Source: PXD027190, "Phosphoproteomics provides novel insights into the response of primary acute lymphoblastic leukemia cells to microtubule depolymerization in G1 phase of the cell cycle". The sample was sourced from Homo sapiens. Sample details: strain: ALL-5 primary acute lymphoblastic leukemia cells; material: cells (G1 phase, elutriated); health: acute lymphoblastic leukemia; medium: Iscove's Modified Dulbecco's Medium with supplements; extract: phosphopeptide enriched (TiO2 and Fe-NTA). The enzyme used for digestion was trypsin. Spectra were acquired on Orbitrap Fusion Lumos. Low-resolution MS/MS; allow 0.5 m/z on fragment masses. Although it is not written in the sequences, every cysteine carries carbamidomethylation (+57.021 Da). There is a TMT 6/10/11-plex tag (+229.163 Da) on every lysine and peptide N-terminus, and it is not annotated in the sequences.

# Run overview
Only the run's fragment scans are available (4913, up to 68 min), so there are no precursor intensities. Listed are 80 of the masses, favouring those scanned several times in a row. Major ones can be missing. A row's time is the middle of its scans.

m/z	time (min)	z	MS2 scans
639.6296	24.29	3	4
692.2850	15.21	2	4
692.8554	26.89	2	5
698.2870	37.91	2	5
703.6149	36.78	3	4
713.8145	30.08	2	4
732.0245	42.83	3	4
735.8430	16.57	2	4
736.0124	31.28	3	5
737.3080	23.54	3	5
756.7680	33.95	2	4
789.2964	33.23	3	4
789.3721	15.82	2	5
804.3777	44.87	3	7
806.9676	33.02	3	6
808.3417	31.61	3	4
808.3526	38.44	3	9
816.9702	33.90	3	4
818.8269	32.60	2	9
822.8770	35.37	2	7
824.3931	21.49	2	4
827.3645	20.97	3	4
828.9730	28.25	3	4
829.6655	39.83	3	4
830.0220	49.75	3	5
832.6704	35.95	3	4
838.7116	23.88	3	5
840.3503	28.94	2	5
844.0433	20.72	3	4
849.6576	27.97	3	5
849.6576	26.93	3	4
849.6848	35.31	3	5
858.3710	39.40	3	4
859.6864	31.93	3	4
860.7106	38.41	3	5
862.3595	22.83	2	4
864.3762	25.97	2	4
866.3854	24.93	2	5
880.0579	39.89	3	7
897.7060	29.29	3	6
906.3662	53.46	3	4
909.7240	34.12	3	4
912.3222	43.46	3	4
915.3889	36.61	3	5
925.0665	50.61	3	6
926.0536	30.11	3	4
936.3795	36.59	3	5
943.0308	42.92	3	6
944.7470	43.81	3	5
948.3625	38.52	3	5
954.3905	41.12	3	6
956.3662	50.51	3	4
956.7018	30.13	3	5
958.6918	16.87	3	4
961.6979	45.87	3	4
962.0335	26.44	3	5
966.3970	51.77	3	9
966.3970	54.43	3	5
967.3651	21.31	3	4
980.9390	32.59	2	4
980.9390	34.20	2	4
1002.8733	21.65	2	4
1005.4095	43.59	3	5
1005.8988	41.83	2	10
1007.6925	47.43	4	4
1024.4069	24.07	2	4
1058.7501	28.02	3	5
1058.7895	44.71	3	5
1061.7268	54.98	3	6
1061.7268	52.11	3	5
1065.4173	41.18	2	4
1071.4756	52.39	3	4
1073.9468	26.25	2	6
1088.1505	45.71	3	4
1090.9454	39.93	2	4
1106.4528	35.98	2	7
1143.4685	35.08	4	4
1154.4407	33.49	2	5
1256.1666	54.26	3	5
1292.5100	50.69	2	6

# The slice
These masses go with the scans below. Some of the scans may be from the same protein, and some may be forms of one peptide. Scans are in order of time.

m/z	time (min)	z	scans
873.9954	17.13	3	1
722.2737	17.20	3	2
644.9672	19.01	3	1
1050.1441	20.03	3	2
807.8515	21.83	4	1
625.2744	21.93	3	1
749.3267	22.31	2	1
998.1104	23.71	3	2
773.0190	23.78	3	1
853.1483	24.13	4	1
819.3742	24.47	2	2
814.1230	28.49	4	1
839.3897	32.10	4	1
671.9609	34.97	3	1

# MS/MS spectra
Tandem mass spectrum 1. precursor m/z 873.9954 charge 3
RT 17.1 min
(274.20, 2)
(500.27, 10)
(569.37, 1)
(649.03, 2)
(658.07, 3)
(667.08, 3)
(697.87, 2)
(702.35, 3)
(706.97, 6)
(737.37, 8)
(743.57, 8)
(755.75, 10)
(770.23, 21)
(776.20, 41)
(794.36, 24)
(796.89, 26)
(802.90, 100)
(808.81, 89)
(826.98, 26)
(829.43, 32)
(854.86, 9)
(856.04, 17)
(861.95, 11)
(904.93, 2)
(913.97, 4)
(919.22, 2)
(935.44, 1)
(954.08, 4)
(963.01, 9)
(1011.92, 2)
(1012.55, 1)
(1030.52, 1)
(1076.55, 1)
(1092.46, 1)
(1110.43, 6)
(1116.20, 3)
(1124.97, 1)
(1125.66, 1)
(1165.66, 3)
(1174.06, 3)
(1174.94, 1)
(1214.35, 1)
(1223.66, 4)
Peptide matches:
1) GQS[Phospho]QTSPDHRS[Phospho]DTS[Phospho]S[Phospho]PEVR [0.25]
2) GQSQTS[Phospho]PDHRS[Phospho]DTS[Phospho]S[Phospho]PEVR [0.25]
3) GQSQT[Phospho]SPDHRS[Phospho]DTS[Phospho]S[Phospho]PEVR [0.15]
4) GQS[Phospho]QTSPDHRS[Phospho]DT[Phospho]SS[Phospho]PEVR [0.10]
Too few site-determining ions to place the modification firmly.
From: Serine/arginine repetitive matrix protein 2 (SRRM2, Q9UQ35), if the peptide is right
Interpreted peaks, taking the likeliest candidate:
ion	m/z
y4	500.27
y5-H3PO4	569.37
y5	667.08
b10++	702.35
y11-H3PO4++	706.97
y11++	755.75
b12-H3PO4++ or b5-NH3	794.36
y13++	861.95
b8	1110.43
b17++	1174.06
b18++	1223.66

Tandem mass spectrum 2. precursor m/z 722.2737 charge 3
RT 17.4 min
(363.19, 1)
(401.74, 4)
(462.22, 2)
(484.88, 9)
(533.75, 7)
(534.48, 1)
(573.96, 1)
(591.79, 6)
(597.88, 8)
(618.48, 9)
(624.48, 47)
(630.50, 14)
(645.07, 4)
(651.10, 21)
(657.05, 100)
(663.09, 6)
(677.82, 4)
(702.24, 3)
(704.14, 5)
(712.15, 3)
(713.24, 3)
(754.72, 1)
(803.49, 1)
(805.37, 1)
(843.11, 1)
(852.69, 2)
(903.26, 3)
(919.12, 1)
Peptide matches:
1) S[Phospho]HS[Phospho]GSSS[Phospho]PS[Phospho]PSRVTSR [0.15]
2) S[Phospho]HSGS[Phospho]SS[Phospho]PS[Phospho]PSRVTSR [0.10]
3) S[Phospho]HSGSS[Phospho]S[Phospho]PS[Phospho]PSRVTSR [0.10]
4) SHS[Phospho]GS[Phospho]SS[Phospho]PS[Phospho]PSRVTSR [0.10]
Too few site-determining ions to place the modification firmly.
From: Serine/arginine repetitive matrix protein 2 (SRRM2, Q9UQ35), if the peptide is right
Interpreted peaks, taking the likeliest candidate:
ion	m/z
y7++	401.74
y4	462.22
y9-H3PO4++	484.88
y9++	533.75
y5	618.48
y12++	704.14
b14-H3PO4++	903.26

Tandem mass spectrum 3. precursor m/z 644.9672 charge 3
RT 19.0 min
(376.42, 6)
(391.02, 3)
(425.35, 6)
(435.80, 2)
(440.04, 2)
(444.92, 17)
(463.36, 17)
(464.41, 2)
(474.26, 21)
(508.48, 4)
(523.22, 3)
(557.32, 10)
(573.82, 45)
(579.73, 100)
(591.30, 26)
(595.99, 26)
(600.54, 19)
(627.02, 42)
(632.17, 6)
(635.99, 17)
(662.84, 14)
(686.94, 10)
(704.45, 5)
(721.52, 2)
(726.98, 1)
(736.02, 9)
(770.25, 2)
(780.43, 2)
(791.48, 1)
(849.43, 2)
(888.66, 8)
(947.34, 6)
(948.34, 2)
Peptide matches:
1) QS[Phospho]HSES[Phospho]PSLQSK [0.65]
2) QSHS[Phospho]ES[Phospho]PSLQSK [0.30]
3) QS[Phospho]HS[Phospho]ESPSLQSK [0.05]
Too few site-determining ions to place the modification firmly.
From: Serine/arginine repetitive matrix protein 2 (SRRM2, Q9UQ35)
Interpreted peaks, taking the likeliest candidate:
ion	m/z
y1	376.42
b5-H3PO4++	391.02
y6-H2O++	435.80
y6++	444.92
y2	463.36
y2 isotope	464.41
b6-H3PO4++	474.26
y3	591.30
b9-H2O++	662.84
b10-H3PO4++	686.94
y4	704.45
b10++	736.02
b5-H3PO4	780.43
y5	791.48
y6	888.66
b6-H3PO4	947.34
b6-H3PO4 isotope	948.34

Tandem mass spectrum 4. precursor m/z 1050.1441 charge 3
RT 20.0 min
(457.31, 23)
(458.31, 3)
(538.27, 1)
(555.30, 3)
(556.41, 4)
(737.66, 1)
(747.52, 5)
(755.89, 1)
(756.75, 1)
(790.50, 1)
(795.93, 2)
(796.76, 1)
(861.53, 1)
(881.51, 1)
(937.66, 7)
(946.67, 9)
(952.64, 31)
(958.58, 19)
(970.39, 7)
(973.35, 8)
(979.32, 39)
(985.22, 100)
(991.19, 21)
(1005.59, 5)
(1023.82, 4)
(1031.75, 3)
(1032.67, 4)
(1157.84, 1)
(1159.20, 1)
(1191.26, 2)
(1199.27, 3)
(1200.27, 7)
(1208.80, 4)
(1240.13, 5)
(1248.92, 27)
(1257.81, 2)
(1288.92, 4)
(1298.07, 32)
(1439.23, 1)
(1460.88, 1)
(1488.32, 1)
Peptide matches:
1) SGT[Phospho]PPRQGSITS[Phospho]PQANEQSVT[Phospho]PQRR [0.15]
2) SGT[Phospho]PPRQGS[Phospho]ITSPQANEQSVT[Phospho]PQRR [0.15]
3) SGT[Phospho]PPRQGS[Phospho]ITS[Phospho]PQANEQSVTPQRR [0.10]
4) SGT[Phospho]PPRQGSITS[Phospho]PQANEQS[Phospho]VTPQRR [0.05]
Too few site-determining ions to place the modification firmly.
From: Serine/arginine repetitive matrix protein 2 (SRRM2, Q9UQ35), if the peptide is right
Interpreted peaks, taking the likeliest candidate:
ion	m/z
b3-H3PO4	457.31
b3-H3PO4 isotope	458.31
b3	555.30
y4	556.41
y13++	795.93
y16-H3PO4++	937.66
b16++	985.22
a7	1005.59
y21-H3PO4++	1200.27
y21-H2O++	1240.13
y21++ or y22-H3PO4++	1248.92
y22++	1298.07

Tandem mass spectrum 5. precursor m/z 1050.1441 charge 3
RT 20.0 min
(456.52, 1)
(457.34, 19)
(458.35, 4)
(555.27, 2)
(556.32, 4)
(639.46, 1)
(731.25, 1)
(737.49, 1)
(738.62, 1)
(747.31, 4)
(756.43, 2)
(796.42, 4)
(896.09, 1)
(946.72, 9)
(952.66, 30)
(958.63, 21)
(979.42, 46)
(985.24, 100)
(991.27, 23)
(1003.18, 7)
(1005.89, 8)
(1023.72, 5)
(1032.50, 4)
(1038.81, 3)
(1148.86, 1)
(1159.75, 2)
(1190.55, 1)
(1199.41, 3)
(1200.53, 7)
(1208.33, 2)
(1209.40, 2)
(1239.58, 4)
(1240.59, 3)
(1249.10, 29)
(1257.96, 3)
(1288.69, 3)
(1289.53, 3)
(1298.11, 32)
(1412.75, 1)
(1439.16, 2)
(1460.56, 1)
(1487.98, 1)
Peptide matches: no peptide assigned

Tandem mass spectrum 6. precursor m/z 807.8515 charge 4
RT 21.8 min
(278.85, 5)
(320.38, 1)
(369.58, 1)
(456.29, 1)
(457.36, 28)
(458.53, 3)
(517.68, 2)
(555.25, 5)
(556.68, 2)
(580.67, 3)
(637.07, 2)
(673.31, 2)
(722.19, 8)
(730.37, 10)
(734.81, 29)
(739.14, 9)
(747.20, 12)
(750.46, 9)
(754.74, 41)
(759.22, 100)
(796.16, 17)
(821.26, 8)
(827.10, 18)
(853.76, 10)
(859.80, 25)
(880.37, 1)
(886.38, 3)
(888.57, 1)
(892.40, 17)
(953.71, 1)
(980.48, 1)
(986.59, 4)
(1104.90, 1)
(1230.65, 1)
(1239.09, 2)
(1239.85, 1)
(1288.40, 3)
Peptide matches:
1) SGT[Phospho]PPRQGS[Phospho]ITS[Phospho]PQANEQSVT[Phospho]PQRR [0.30]
2) S[Phospho]GTPPRQGS[Phospho]ITS[Phospho]PQANEQSVT[Phospho]PQRR [0.20]
3) SGT[Phospho]PPRQGSITS[Phospho]PQANEQS[Phospho]VT[Phospho]PQRR [0.05]
4) SGT[Phospho]PPRQGS[Phospho]ITS[Phospho]PQANEQS[Phospho]VTPQRR [0.05]
Too few site-determining ions to place the modification firmly.
From: Serine/arginine repetitive matrix protein 2 (SRRM2, Q9UQ35), if the peptide is right
Interpreted peaks, taking the likeliest candidate:
ion	m/z
y4++	278.85
b3-H3PO4	457.36
b3-H3PO4 isotope	458.53
b3	555.25
b10-H3PO4++	637.07
y12++ or y13-H3PO4++	747.20
y13++	796.16
y21-H2O+++	853.76
y22+++	892.40
y16++	986.59

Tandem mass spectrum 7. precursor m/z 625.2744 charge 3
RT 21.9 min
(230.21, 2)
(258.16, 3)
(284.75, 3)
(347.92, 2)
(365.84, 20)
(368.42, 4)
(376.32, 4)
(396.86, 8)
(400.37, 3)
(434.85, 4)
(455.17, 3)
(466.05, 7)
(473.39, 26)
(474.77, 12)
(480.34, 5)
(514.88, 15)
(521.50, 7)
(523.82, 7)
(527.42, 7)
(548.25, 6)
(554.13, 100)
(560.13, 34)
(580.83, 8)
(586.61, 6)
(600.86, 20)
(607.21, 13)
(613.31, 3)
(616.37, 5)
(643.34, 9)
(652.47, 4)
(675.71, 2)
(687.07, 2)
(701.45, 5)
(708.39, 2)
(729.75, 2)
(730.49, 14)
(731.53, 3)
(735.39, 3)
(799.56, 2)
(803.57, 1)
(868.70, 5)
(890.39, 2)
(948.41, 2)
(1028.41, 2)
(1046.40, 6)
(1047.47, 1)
Peptide matches: unassigned

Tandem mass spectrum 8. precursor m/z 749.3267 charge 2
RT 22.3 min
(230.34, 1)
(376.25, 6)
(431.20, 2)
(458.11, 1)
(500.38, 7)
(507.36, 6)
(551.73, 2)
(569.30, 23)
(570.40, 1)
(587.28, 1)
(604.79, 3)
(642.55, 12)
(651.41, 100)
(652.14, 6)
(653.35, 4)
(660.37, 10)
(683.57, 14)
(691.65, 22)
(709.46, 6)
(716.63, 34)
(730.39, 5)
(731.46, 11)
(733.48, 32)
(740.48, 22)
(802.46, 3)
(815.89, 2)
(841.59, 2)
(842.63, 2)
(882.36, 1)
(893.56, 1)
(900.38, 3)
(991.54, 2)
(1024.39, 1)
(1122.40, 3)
Peptide matches:
1) SNS[Phospho]S[Phospho]PEMK [0.85]
2) S[Phospho]NSS[Phospho]PEMK [0.15]
Too few site-determining ions to place the modification firmly.
From: Serine/arginine repetitive matrix protein 2 (SRRM2, Q9UQ35)
Interpreted peaks, taking the likeliest candidate:
ion	m/z
y1	376.25
b3-H3PO4	500.38
y2	507.36
y4	733.48
parent-H2O++	740.48
y5-H3PO4	802.46
y5	900.38
b7-H3PO4	1024.39
b7	1122.40

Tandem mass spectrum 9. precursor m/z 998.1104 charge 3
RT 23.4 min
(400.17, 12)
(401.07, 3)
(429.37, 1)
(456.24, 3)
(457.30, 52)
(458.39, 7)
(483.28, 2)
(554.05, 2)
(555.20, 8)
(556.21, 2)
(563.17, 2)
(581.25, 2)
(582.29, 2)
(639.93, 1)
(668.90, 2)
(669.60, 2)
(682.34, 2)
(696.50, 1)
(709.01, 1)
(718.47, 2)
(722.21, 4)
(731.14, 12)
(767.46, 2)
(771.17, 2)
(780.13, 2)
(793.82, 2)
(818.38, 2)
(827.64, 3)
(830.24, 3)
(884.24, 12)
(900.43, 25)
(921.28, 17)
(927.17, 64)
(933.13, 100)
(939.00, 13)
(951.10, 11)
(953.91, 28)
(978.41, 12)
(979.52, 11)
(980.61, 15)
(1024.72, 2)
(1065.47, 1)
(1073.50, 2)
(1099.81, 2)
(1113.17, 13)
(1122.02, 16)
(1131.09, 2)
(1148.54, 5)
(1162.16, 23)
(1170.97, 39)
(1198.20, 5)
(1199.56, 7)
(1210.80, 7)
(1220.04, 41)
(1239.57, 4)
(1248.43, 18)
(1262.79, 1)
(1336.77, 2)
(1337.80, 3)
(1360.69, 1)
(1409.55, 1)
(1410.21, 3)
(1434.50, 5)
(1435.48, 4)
Peptide matches:
1) SGT[Phospho]PPRQGSITS[Phospho]PQANEQSVT[Phospho]PQR [0.45]
2) S[Phospho]GTPPRQGSITS[Phospho]PQANEQSVT[Phospho]PQR [0.30]
3) SGT[Phospho]PPRQGS[Phospho]ITSPQANEQSVT[Phospho]PQR [0.10]
4) S[Phospho]GTPPRQGS[Phospho]ITSPQANEQSVT[Phospho]PQR [0.05]
Too few site-determining ions to place the modification firmly.
From: Serine/arginine repetitive matrix protein 2 (SRRM2, Q9UQ35)
Interpreted peaks, taking the likeliest candidate:
ion	m/z
y3	400.17
y3 isotope	401.07
b3-H3PO4	457.30
b3-H3PO4 isotope	458.39
y4-H3PO4	483.28
b3	555.20
y4-H2O	563.17
y4	581.25
y12-H3PO4++	668.90
b12-H3PO4++ or b5-H2O	731.14
y17++	980.61
y20-H3PO4++	1122.02
y20-H2O++	1162.16
y20++	1170.97
y21++	1220.04
y11-H3PO4	1239.57
b21-H3PO4++	1248.43
y12	1434.50
y12 isotope	1435.48

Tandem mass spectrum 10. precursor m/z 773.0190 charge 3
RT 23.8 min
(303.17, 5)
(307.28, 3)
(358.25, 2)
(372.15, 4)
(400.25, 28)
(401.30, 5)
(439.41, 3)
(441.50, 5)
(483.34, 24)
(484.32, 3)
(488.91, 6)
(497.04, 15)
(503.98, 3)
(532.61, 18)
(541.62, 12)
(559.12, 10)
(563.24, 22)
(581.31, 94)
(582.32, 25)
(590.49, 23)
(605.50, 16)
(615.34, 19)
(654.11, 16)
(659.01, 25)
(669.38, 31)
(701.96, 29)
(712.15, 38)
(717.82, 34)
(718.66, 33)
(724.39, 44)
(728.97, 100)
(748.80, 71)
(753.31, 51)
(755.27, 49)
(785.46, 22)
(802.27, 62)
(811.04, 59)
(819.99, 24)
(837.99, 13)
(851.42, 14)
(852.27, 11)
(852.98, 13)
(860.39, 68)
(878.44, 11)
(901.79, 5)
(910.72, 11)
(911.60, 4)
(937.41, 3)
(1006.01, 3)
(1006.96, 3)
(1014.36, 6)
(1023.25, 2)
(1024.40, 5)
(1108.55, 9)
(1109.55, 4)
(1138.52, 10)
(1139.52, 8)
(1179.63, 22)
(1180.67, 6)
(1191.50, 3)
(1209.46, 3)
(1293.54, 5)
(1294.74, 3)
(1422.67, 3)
Peptide matches:
1) QGSITS[Phospho]PQANEQSVT[Phospho]PQR [0.70]
2) QGSIT[Phospho]SPQANEQSVT[Phospho]PQR [0.20]
3) QGS[Phospho]ITSPQANEQSVT[Phospho]PQR [0.10]
Too few site-determining ions to place the modification firmly.
From: Serine/arginine repetitive matrix protein 2 (SRRM2, Q9UQ35)
Interpreted peaks, taking the likeliest candidate:
ion	m/z
y2	303.17
b1	358.25
y3	400.25
y3 isotope	401.30
y4-H3PO4	483.34
b9-H3PO4++	541.62
y4-H2O	563.24
y4	581.31
b9++	590.49
y10++	605.50
b4	615.34
y11++ or y6-H3PO4	669.38
b11++	712.15
y12++	717.82
b6-H3PO4	785.46
y7-NH3	878.44
b15-H3PO4++	910.72
b17-H3PO4++	1023.25
y8	1024.40
b8	1108.55
b8 isotope	1109.55
y9	1138.52
y9 isotope	1139.52
b9	1179.63
b9 isotope	1180.67
y10-H2O	1191.50
y10	1209.46
b10	1293.54
b10 isotope	1294.74
b11	1422.67

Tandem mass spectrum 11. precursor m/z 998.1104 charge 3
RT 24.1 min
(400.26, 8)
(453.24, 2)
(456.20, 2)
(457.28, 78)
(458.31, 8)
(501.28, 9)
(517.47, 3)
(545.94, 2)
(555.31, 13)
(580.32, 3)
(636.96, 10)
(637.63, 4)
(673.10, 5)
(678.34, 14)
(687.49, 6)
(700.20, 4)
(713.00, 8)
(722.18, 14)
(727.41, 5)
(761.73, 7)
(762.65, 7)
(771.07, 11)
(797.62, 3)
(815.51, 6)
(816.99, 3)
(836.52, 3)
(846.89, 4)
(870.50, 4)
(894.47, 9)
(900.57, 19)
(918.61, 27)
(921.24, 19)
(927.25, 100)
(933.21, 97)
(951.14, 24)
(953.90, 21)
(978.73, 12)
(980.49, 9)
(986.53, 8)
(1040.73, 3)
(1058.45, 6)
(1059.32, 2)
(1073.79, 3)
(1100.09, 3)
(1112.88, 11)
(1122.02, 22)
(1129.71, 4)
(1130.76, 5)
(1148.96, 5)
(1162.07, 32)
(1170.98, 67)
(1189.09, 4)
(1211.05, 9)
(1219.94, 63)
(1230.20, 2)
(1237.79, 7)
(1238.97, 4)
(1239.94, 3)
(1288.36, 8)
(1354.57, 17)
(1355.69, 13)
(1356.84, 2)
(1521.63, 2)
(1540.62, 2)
Peptide matches:
1) SGT[Phospho]PPRQGS[Phospho]ITS[Phospho]PQANEQSVTPQR [0.45]
2) S[Phospho]GTPPRQGS[Phospho]ITS[Phospho]PQANEQSVTPQR [0.35]
3) SGT[Phospho]PPRQGS[Phospho]IT[Phospho]SPQANEQSVTPQR [0.05]
4) S[Phospho]GTPPRQGS[Phospho]IT[Phospho]SPQANEQSVTPQR [0.05]
Too few site-determining ions to place the modification firmly.
From: Serine/arginine repetitive matrix protein 2 (SRRM2, Q9UQ35)
Interpreted peaks, taking the likeliest candidate:
ion	m/z
y3	400.26
b3-H3PO4	457.28
b3-H3PO4 isotope	458.31
y4	501.28
b7++	517.47
b8++	545.94
b3	555.31
b9-H3PO4++	580.32
b10-H3PO4++	636.96
b12-H3PO4++	771.07
y7	815.51
y17++	980.49
b17-H3PO4++	1040.73
y9	1058.45
y9 isotope	1059.32
y19-H3PO4++	1073.79
y20-H3PO4++	1122.02
y10	1129.71
y20-H2O++	1162.07
y20++	1170.98
y21++	1219.94
y12	1354.57
y12 isotope	1355.69
y13	1521.63
b12-H3PO4	1540.62

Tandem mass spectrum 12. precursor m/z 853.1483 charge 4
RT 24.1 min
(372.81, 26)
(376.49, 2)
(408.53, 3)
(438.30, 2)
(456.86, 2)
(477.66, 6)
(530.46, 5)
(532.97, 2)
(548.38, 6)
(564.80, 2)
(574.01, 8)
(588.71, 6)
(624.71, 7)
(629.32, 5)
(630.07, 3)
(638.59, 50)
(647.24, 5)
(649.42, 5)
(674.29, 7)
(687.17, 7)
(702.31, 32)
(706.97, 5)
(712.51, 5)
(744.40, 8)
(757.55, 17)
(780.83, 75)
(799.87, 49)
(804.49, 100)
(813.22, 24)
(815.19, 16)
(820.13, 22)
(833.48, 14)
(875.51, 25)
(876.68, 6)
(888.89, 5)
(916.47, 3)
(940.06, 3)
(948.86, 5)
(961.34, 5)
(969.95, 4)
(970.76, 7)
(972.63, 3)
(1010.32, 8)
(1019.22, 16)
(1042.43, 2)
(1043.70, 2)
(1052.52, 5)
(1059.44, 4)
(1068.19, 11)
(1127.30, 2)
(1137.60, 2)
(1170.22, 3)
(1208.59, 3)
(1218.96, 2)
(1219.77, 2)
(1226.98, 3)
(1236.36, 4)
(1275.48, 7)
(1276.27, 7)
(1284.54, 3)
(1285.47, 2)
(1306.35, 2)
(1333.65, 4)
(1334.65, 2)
Peptide matches:
1) RGEGDAPFSEPGTTSTQRPS[Phospho]S[Phospho]PETATK [0.65]
2) RGEGDAPFSEPGTTS[Phospho]TQRPSS[Phospho]PETATK [0.15]
Too few site-determining ions to place the modification firmly.
From: Serine/arginine repetitive matrix protein 2 (SRRM2, Q9UQ35), if the peptide is right
Interpreted peaks, taking the likeliest candidate:
ion	m/z
b5++	372.81
y6++	438.30
y3	548.38
b4	629.32
b10++	638.59
y4	649.42
b18+++	702.31
b5	744.40
b21-H3PO4+++	813.22
b6	815.19
y20+++	833.48
y6	875.51
y6 isotope	876.68
y17-H3PO4++ or y16++	1019.22
b18++	1052.52
y17++	1068.19
y9-H3PO4	1208.59
b21-H3PO4++	1218.96
b10	1275.48
y22-H3PO4++	1284.54
y22++	1333.65

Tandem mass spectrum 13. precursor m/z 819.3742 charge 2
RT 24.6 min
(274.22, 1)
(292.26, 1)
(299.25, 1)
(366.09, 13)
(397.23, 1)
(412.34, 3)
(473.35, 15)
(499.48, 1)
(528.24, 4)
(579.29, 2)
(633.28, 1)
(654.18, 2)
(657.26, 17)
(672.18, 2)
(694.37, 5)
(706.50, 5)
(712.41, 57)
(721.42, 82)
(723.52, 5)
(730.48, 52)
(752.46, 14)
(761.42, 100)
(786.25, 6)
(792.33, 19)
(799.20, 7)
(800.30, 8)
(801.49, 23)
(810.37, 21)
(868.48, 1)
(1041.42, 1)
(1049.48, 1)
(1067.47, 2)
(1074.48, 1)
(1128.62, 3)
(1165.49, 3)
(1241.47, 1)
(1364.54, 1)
Peptide matches:
1) S[Phospho]LSGSS[Phospho]PCPK [0.70]
2) S[Phospho]LSGS[Phospho]SPCPK [0.25]
Too few site-determining ions to place the modification firmly.
From: Serine/arginine repetitive matrix protein 2 (SRRM2, Q9UQ35)
Interpreted peaks, taking the likeliest candidate:
ion	m/z
b1	397.23
b2-H3PO4	412.34
y2	473.35
b3-H3PO4	499.48
b3-H2O	579.29
y4-H2O	712.41
b5-H2O	723.52
y4	730.48
b8-H3PO4	1067.47
y8	1128.62
b8	1165.49

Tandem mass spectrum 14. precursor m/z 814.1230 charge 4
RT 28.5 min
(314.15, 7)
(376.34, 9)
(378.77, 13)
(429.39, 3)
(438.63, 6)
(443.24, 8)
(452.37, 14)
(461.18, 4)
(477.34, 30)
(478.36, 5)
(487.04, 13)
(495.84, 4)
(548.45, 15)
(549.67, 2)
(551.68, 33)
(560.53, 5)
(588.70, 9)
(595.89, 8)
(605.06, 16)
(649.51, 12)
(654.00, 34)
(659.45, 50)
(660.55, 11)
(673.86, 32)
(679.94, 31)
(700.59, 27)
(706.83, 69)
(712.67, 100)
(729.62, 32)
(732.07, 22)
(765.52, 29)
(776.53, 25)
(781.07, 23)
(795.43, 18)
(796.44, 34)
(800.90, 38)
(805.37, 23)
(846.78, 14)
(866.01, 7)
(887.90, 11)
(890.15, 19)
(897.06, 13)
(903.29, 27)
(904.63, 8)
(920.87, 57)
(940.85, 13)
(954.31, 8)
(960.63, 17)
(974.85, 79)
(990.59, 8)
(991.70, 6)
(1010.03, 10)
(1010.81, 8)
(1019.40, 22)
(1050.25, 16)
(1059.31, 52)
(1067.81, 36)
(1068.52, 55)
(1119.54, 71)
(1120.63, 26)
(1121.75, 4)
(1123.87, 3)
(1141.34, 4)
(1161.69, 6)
Peptide matches:
1) GEGDAPFSEPGTTSTQRPS[Phospho]S[Phospho]PETATK [0.35]
2) GEGDAPFSEPGTTSTQRPSS[Phospho]PET[Phospho]ATK [0.20]
3) GEGDAPFSEPGTTS[Phospho]TQRPSS[Phospho]PETATK [0.10]
4) GEGDAPFSEPGT[Phospho]TSTQRPSS[Phospho]PETATK [0.05]
Too few site-determining ions to place the modification firmly.
From: Serine/arginine repetitive matrix protein 2 (SRRM2, Q9UQ35), if the peptide is right
Interpreted peaks, taking the likeliest candidate:
ion	m/z
y1	376.34
y2	477.34
y2 isotope	478.36
b8++	495.84
y3	548.45
y4	649.51
y9++	654.00
b5	659.45
b5 isotope	660.55
y16+++ or y17-H3PO4+++	679.94
y17+++	712.67
b13-H2O++	729.62
y10++	732.07
y21+++	866.01
y13++	890.15
b7	903.29
y14++ or y24-H2O+++	940.85
b17++	974.85
b8	990.59
b8 isotope	991.70
y16++ or y17-H3PO4++	1019.40
y17++	1067.81
b9	1119.54
b9 isotope	1120.63
b20-H3PO4++	1141.34

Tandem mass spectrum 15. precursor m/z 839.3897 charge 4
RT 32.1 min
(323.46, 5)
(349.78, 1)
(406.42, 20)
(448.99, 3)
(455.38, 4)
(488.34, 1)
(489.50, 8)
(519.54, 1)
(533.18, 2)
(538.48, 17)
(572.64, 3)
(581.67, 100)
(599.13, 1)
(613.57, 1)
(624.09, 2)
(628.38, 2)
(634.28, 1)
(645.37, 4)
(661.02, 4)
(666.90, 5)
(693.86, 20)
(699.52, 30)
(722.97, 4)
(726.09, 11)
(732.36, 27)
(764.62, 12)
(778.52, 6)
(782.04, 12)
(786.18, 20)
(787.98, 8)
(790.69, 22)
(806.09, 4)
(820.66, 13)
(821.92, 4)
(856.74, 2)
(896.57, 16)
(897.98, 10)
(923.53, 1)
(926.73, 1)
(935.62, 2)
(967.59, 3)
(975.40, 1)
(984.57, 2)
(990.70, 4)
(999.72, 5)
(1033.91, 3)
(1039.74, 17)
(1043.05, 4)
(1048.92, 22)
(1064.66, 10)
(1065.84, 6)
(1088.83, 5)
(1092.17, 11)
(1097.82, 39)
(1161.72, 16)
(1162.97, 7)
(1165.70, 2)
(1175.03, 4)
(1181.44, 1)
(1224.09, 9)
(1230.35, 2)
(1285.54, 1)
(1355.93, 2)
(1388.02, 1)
Peptide matches:
1) SATRPS[Phospho]PS[Phospho]PERSS[Phospho]TGPEPPAPTPLLAER [0.40]
2) SATRPS[Phospho]PS[Phospho]PERSST[Phospho]GPEPPAPTPLLAER [0.30]
3) SATRPS[Phospho]PS[Phospho]PERS[Phospho]STGPEPPAPTPLLAER [0.20]
Too few site-determining ions to place the modification firmly.
From: Serine/arginine repetitive matrix protein 2 (SRRM2, Q9UQ35)
Interpreted peaks, taking the likeliest candidate:
ion	m/z
b4++	323.46
b6-H3PO4++	406.42
y8++	448.99
b3	489.50
b8-H3PO4++	538.48
y11++	581.67
b4	645.37
b17-H3PO4+++	699.52
y14++	722.97
b17+++	732.36
b18+++ or y15-H2O++	764.62
b11++	778.52
b20-H3PO4+++	787.98
b20+++	820.66
b12++	821.92
y8	896.57
y9	967.59
b17-H3PO4++	1048.92
y10	1064.66
y10 isotope	1065.84
b17++	1097.82
y11	1161.72

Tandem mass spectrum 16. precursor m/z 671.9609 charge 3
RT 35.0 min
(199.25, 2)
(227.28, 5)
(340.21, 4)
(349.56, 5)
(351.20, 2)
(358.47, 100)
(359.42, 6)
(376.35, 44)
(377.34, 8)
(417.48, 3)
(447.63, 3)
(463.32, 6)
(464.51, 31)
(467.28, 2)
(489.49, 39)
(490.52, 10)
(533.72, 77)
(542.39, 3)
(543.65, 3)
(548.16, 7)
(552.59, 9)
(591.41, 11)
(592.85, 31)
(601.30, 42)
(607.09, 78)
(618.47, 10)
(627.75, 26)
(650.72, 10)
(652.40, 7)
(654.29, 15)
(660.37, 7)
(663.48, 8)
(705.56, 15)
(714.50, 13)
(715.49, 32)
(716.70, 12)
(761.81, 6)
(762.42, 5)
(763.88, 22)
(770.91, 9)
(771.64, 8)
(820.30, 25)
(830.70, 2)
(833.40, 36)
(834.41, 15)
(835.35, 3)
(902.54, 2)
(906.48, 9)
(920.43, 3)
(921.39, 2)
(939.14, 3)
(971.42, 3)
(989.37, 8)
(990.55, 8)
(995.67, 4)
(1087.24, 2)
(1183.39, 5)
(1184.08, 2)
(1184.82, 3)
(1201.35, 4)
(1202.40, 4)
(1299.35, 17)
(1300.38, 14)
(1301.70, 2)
Peptide matches:
1) S[Phospho]CFESS[Phospho]PDPELK [0.95]
From: Serine/arginine repetitive matrix protein 2 (SRRM2, Q9UQ35)
Interpreted peaks:
ion	m/z
y4++ or y1-H2O	358.47
y1	376.35
y1 isotope	377.34
y6++	464.51
y2	489.49
y2 isotope	490.52
y8-H3PO4++	542.39
y8++	591.41
b7++	592.85
b8-H3PO4++	601.30
y9-H3PO4++	607.09
y3	618.47
b10-H3PO4++	714.50
y4	715.49
b11-H3PO4++	770.91
b11++	820.30
b4	833.40
b4 isotope	834.41
b5	920.43
b5 isotope	921.39
b6-H3PO4	989.37
b8	1299.35
b8 isotope	1300.38

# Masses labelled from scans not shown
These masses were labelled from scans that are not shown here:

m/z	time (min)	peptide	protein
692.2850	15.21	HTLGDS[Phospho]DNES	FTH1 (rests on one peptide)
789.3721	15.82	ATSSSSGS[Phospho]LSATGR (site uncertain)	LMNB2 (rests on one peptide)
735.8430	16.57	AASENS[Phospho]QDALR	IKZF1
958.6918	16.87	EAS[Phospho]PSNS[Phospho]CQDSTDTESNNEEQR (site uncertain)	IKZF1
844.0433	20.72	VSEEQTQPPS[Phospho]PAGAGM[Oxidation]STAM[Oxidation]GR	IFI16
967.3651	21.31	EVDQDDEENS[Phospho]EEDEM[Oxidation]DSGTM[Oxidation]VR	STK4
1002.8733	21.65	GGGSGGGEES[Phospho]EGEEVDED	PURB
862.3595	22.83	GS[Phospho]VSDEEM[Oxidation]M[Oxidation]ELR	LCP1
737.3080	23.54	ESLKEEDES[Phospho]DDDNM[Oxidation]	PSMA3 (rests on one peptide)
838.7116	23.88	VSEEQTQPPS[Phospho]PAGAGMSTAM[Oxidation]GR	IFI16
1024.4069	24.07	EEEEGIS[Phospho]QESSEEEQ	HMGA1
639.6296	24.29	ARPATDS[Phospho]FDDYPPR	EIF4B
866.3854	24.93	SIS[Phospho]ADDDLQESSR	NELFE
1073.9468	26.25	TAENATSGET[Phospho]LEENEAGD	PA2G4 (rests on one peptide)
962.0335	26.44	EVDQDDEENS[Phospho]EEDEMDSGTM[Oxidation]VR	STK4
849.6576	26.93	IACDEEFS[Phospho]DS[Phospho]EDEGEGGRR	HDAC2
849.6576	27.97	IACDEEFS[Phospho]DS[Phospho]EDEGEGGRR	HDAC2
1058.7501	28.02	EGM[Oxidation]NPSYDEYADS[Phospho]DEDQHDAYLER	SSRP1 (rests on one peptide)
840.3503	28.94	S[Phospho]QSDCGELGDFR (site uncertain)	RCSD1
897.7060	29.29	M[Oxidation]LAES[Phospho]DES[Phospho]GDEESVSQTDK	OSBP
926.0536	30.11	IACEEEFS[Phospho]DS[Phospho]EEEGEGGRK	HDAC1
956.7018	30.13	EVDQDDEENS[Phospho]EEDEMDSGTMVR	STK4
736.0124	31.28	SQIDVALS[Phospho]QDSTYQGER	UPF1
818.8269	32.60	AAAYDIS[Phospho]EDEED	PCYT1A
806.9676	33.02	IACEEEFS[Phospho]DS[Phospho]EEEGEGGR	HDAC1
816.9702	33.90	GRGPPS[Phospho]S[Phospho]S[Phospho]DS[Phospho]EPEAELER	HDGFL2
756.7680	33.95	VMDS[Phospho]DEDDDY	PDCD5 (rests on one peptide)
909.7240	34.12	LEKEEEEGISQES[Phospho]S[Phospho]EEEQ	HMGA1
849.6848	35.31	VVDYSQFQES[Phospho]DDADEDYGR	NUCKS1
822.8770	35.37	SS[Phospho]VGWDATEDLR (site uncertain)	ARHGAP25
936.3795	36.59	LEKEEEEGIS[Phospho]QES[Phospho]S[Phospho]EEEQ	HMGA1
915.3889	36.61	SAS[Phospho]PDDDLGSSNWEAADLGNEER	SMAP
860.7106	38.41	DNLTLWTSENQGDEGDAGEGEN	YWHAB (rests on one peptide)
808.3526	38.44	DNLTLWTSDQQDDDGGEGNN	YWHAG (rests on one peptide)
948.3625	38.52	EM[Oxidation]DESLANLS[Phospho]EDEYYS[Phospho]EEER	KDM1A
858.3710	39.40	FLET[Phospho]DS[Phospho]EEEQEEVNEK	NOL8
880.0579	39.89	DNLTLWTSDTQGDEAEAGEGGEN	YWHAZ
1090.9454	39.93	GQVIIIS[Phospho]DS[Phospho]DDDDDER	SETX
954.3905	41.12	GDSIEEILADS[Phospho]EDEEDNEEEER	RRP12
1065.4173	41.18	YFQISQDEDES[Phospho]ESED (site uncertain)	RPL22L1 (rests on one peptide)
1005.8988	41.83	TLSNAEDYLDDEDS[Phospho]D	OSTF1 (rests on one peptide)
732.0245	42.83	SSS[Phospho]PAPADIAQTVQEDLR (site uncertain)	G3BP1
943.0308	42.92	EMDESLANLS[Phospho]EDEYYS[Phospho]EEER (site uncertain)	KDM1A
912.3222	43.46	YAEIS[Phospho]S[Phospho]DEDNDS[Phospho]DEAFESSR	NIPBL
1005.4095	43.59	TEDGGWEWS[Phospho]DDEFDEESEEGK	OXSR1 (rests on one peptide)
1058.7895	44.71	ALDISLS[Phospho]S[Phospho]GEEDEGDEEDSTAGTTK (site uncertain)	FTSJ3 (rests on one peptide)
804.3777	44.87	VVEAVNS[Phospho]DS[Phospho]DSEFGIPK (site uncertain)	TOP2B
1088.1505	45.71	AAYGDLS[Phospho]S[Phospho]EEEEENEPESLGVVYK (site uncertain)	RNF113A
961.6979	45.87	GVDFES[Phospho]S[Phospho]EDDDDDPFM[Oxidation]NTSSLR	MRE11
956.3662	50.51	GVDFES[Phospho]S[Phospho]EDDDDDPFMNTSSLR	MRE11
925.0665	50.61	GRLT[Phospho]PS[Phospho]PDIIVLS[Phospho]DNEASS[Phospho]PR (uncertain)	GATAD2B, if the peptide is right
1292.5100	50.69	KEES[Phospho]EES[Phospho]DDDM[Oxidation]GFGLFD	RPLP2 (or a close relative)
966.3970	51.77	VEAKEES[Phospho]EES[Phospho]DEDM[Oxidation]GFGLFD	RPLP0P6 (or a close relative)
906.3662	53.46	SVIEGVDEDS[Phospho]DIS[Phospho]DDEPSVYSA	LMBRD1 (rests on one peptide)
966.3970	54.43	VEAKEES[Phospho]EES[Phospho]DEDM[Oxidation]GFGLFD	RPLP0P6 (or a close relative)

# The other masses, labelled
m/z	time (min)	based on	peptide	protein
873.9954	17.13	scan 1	GQS[Phospho]QTSPDHRS[Phospho]DTS[Phospho]S[Phospho]PEVR (only a guess)	SRRM2, if the peptide is right
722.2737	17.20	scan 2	S[Phospho]HS[Phospho]GSSS[Phospho]PS[Phospho]PSRVTSR (only a guess)	SRRM2, if the peptide is right
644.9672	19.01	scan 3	QS[Phospho]HSES[Phospho]PSLQSK (site uncertain)	SRRM2
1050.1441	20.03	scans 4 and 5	SGT[Phospho]PPRQGSITS[Phospho]PQANEQSVT[Phospho]PQRR (only a guess)	SRRM2, if the peptide is right
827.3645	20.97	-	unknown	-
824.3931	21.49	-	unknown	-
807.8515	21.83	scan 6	SGT[Phospho]PPRQGS[Phospho]ITS[Phospho]PQANEQSVT[Phospho]PQRR (only a guess)	SRRM2, if the peptide is right
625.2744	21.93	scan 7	unknown	-
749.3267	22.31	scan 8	SNS[Phospho]S[Phospho]PEMK (site uncertain)	SRRM2
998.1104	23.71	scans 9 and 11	SGT[Phospho]PPRQGS[Phospho]ITS[Phospho]PQANEQSVTPQR (site uncertain)	SRRM2
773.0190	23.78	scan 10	QGSITS[Phospho]PQANEQSVT[Phospho]PQR (site uncertain)	SRRM2
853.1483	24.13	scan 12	RGEGDAPFSEPGTTSTQRPS[Phospho]S[Phospho]PETATK (uncertain)	SRRM2, if the peptide is right
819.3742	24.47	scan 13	S[Phospho]LSGSS[Phospho]PCPK (site uncertain)	SRRM2
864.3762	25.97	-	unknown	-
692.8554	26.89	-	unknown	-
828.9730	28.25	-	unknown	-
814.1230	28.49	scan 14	GEGDAPFSEPGTTSTQRPS[Phospho]S[Phospho]PETATK (only a guess)	SRRM2, if the peptide is right
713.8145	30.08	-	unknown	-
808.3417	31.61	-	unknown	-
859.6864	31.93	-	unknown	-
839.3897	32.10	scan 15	SATRPS[Phospho]PS[Phospho]PERSS[Phospho]TGPEPPAPTPLLAER (site uncertain)	SRRM2
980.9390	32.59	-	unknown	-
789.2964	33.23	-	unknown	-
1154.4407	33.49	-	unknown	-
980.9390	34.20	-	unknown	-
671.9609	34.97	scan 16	S[Phospho]CFESS[Phospho]PDPELK	SRRM2
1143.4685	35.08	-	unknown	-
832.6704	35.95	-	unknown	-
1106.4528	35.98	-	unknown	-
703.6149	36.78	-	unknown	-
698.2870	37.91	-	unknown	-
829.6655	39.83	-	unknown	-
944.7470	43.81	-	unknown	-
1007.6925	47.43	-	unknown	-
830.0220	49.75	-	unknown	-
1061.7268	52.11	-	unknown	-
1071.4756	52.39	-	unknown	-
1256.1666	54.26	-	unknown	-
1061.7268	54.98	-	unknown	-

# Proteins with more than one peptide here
- Scans 3, 8, 9, 10, 11, 13, 15 and 16: 7 peptides of Serine/arginine repetitive matrix protein 2 (SRRM2, Q9UQ35). These scans cover residues 346-373, 743-750, 778-787, 846-869, 871-882 and 1078-1089 of its 2752 residues. Scans 1, 2, 4, 6, 12 and 14 may belong here too.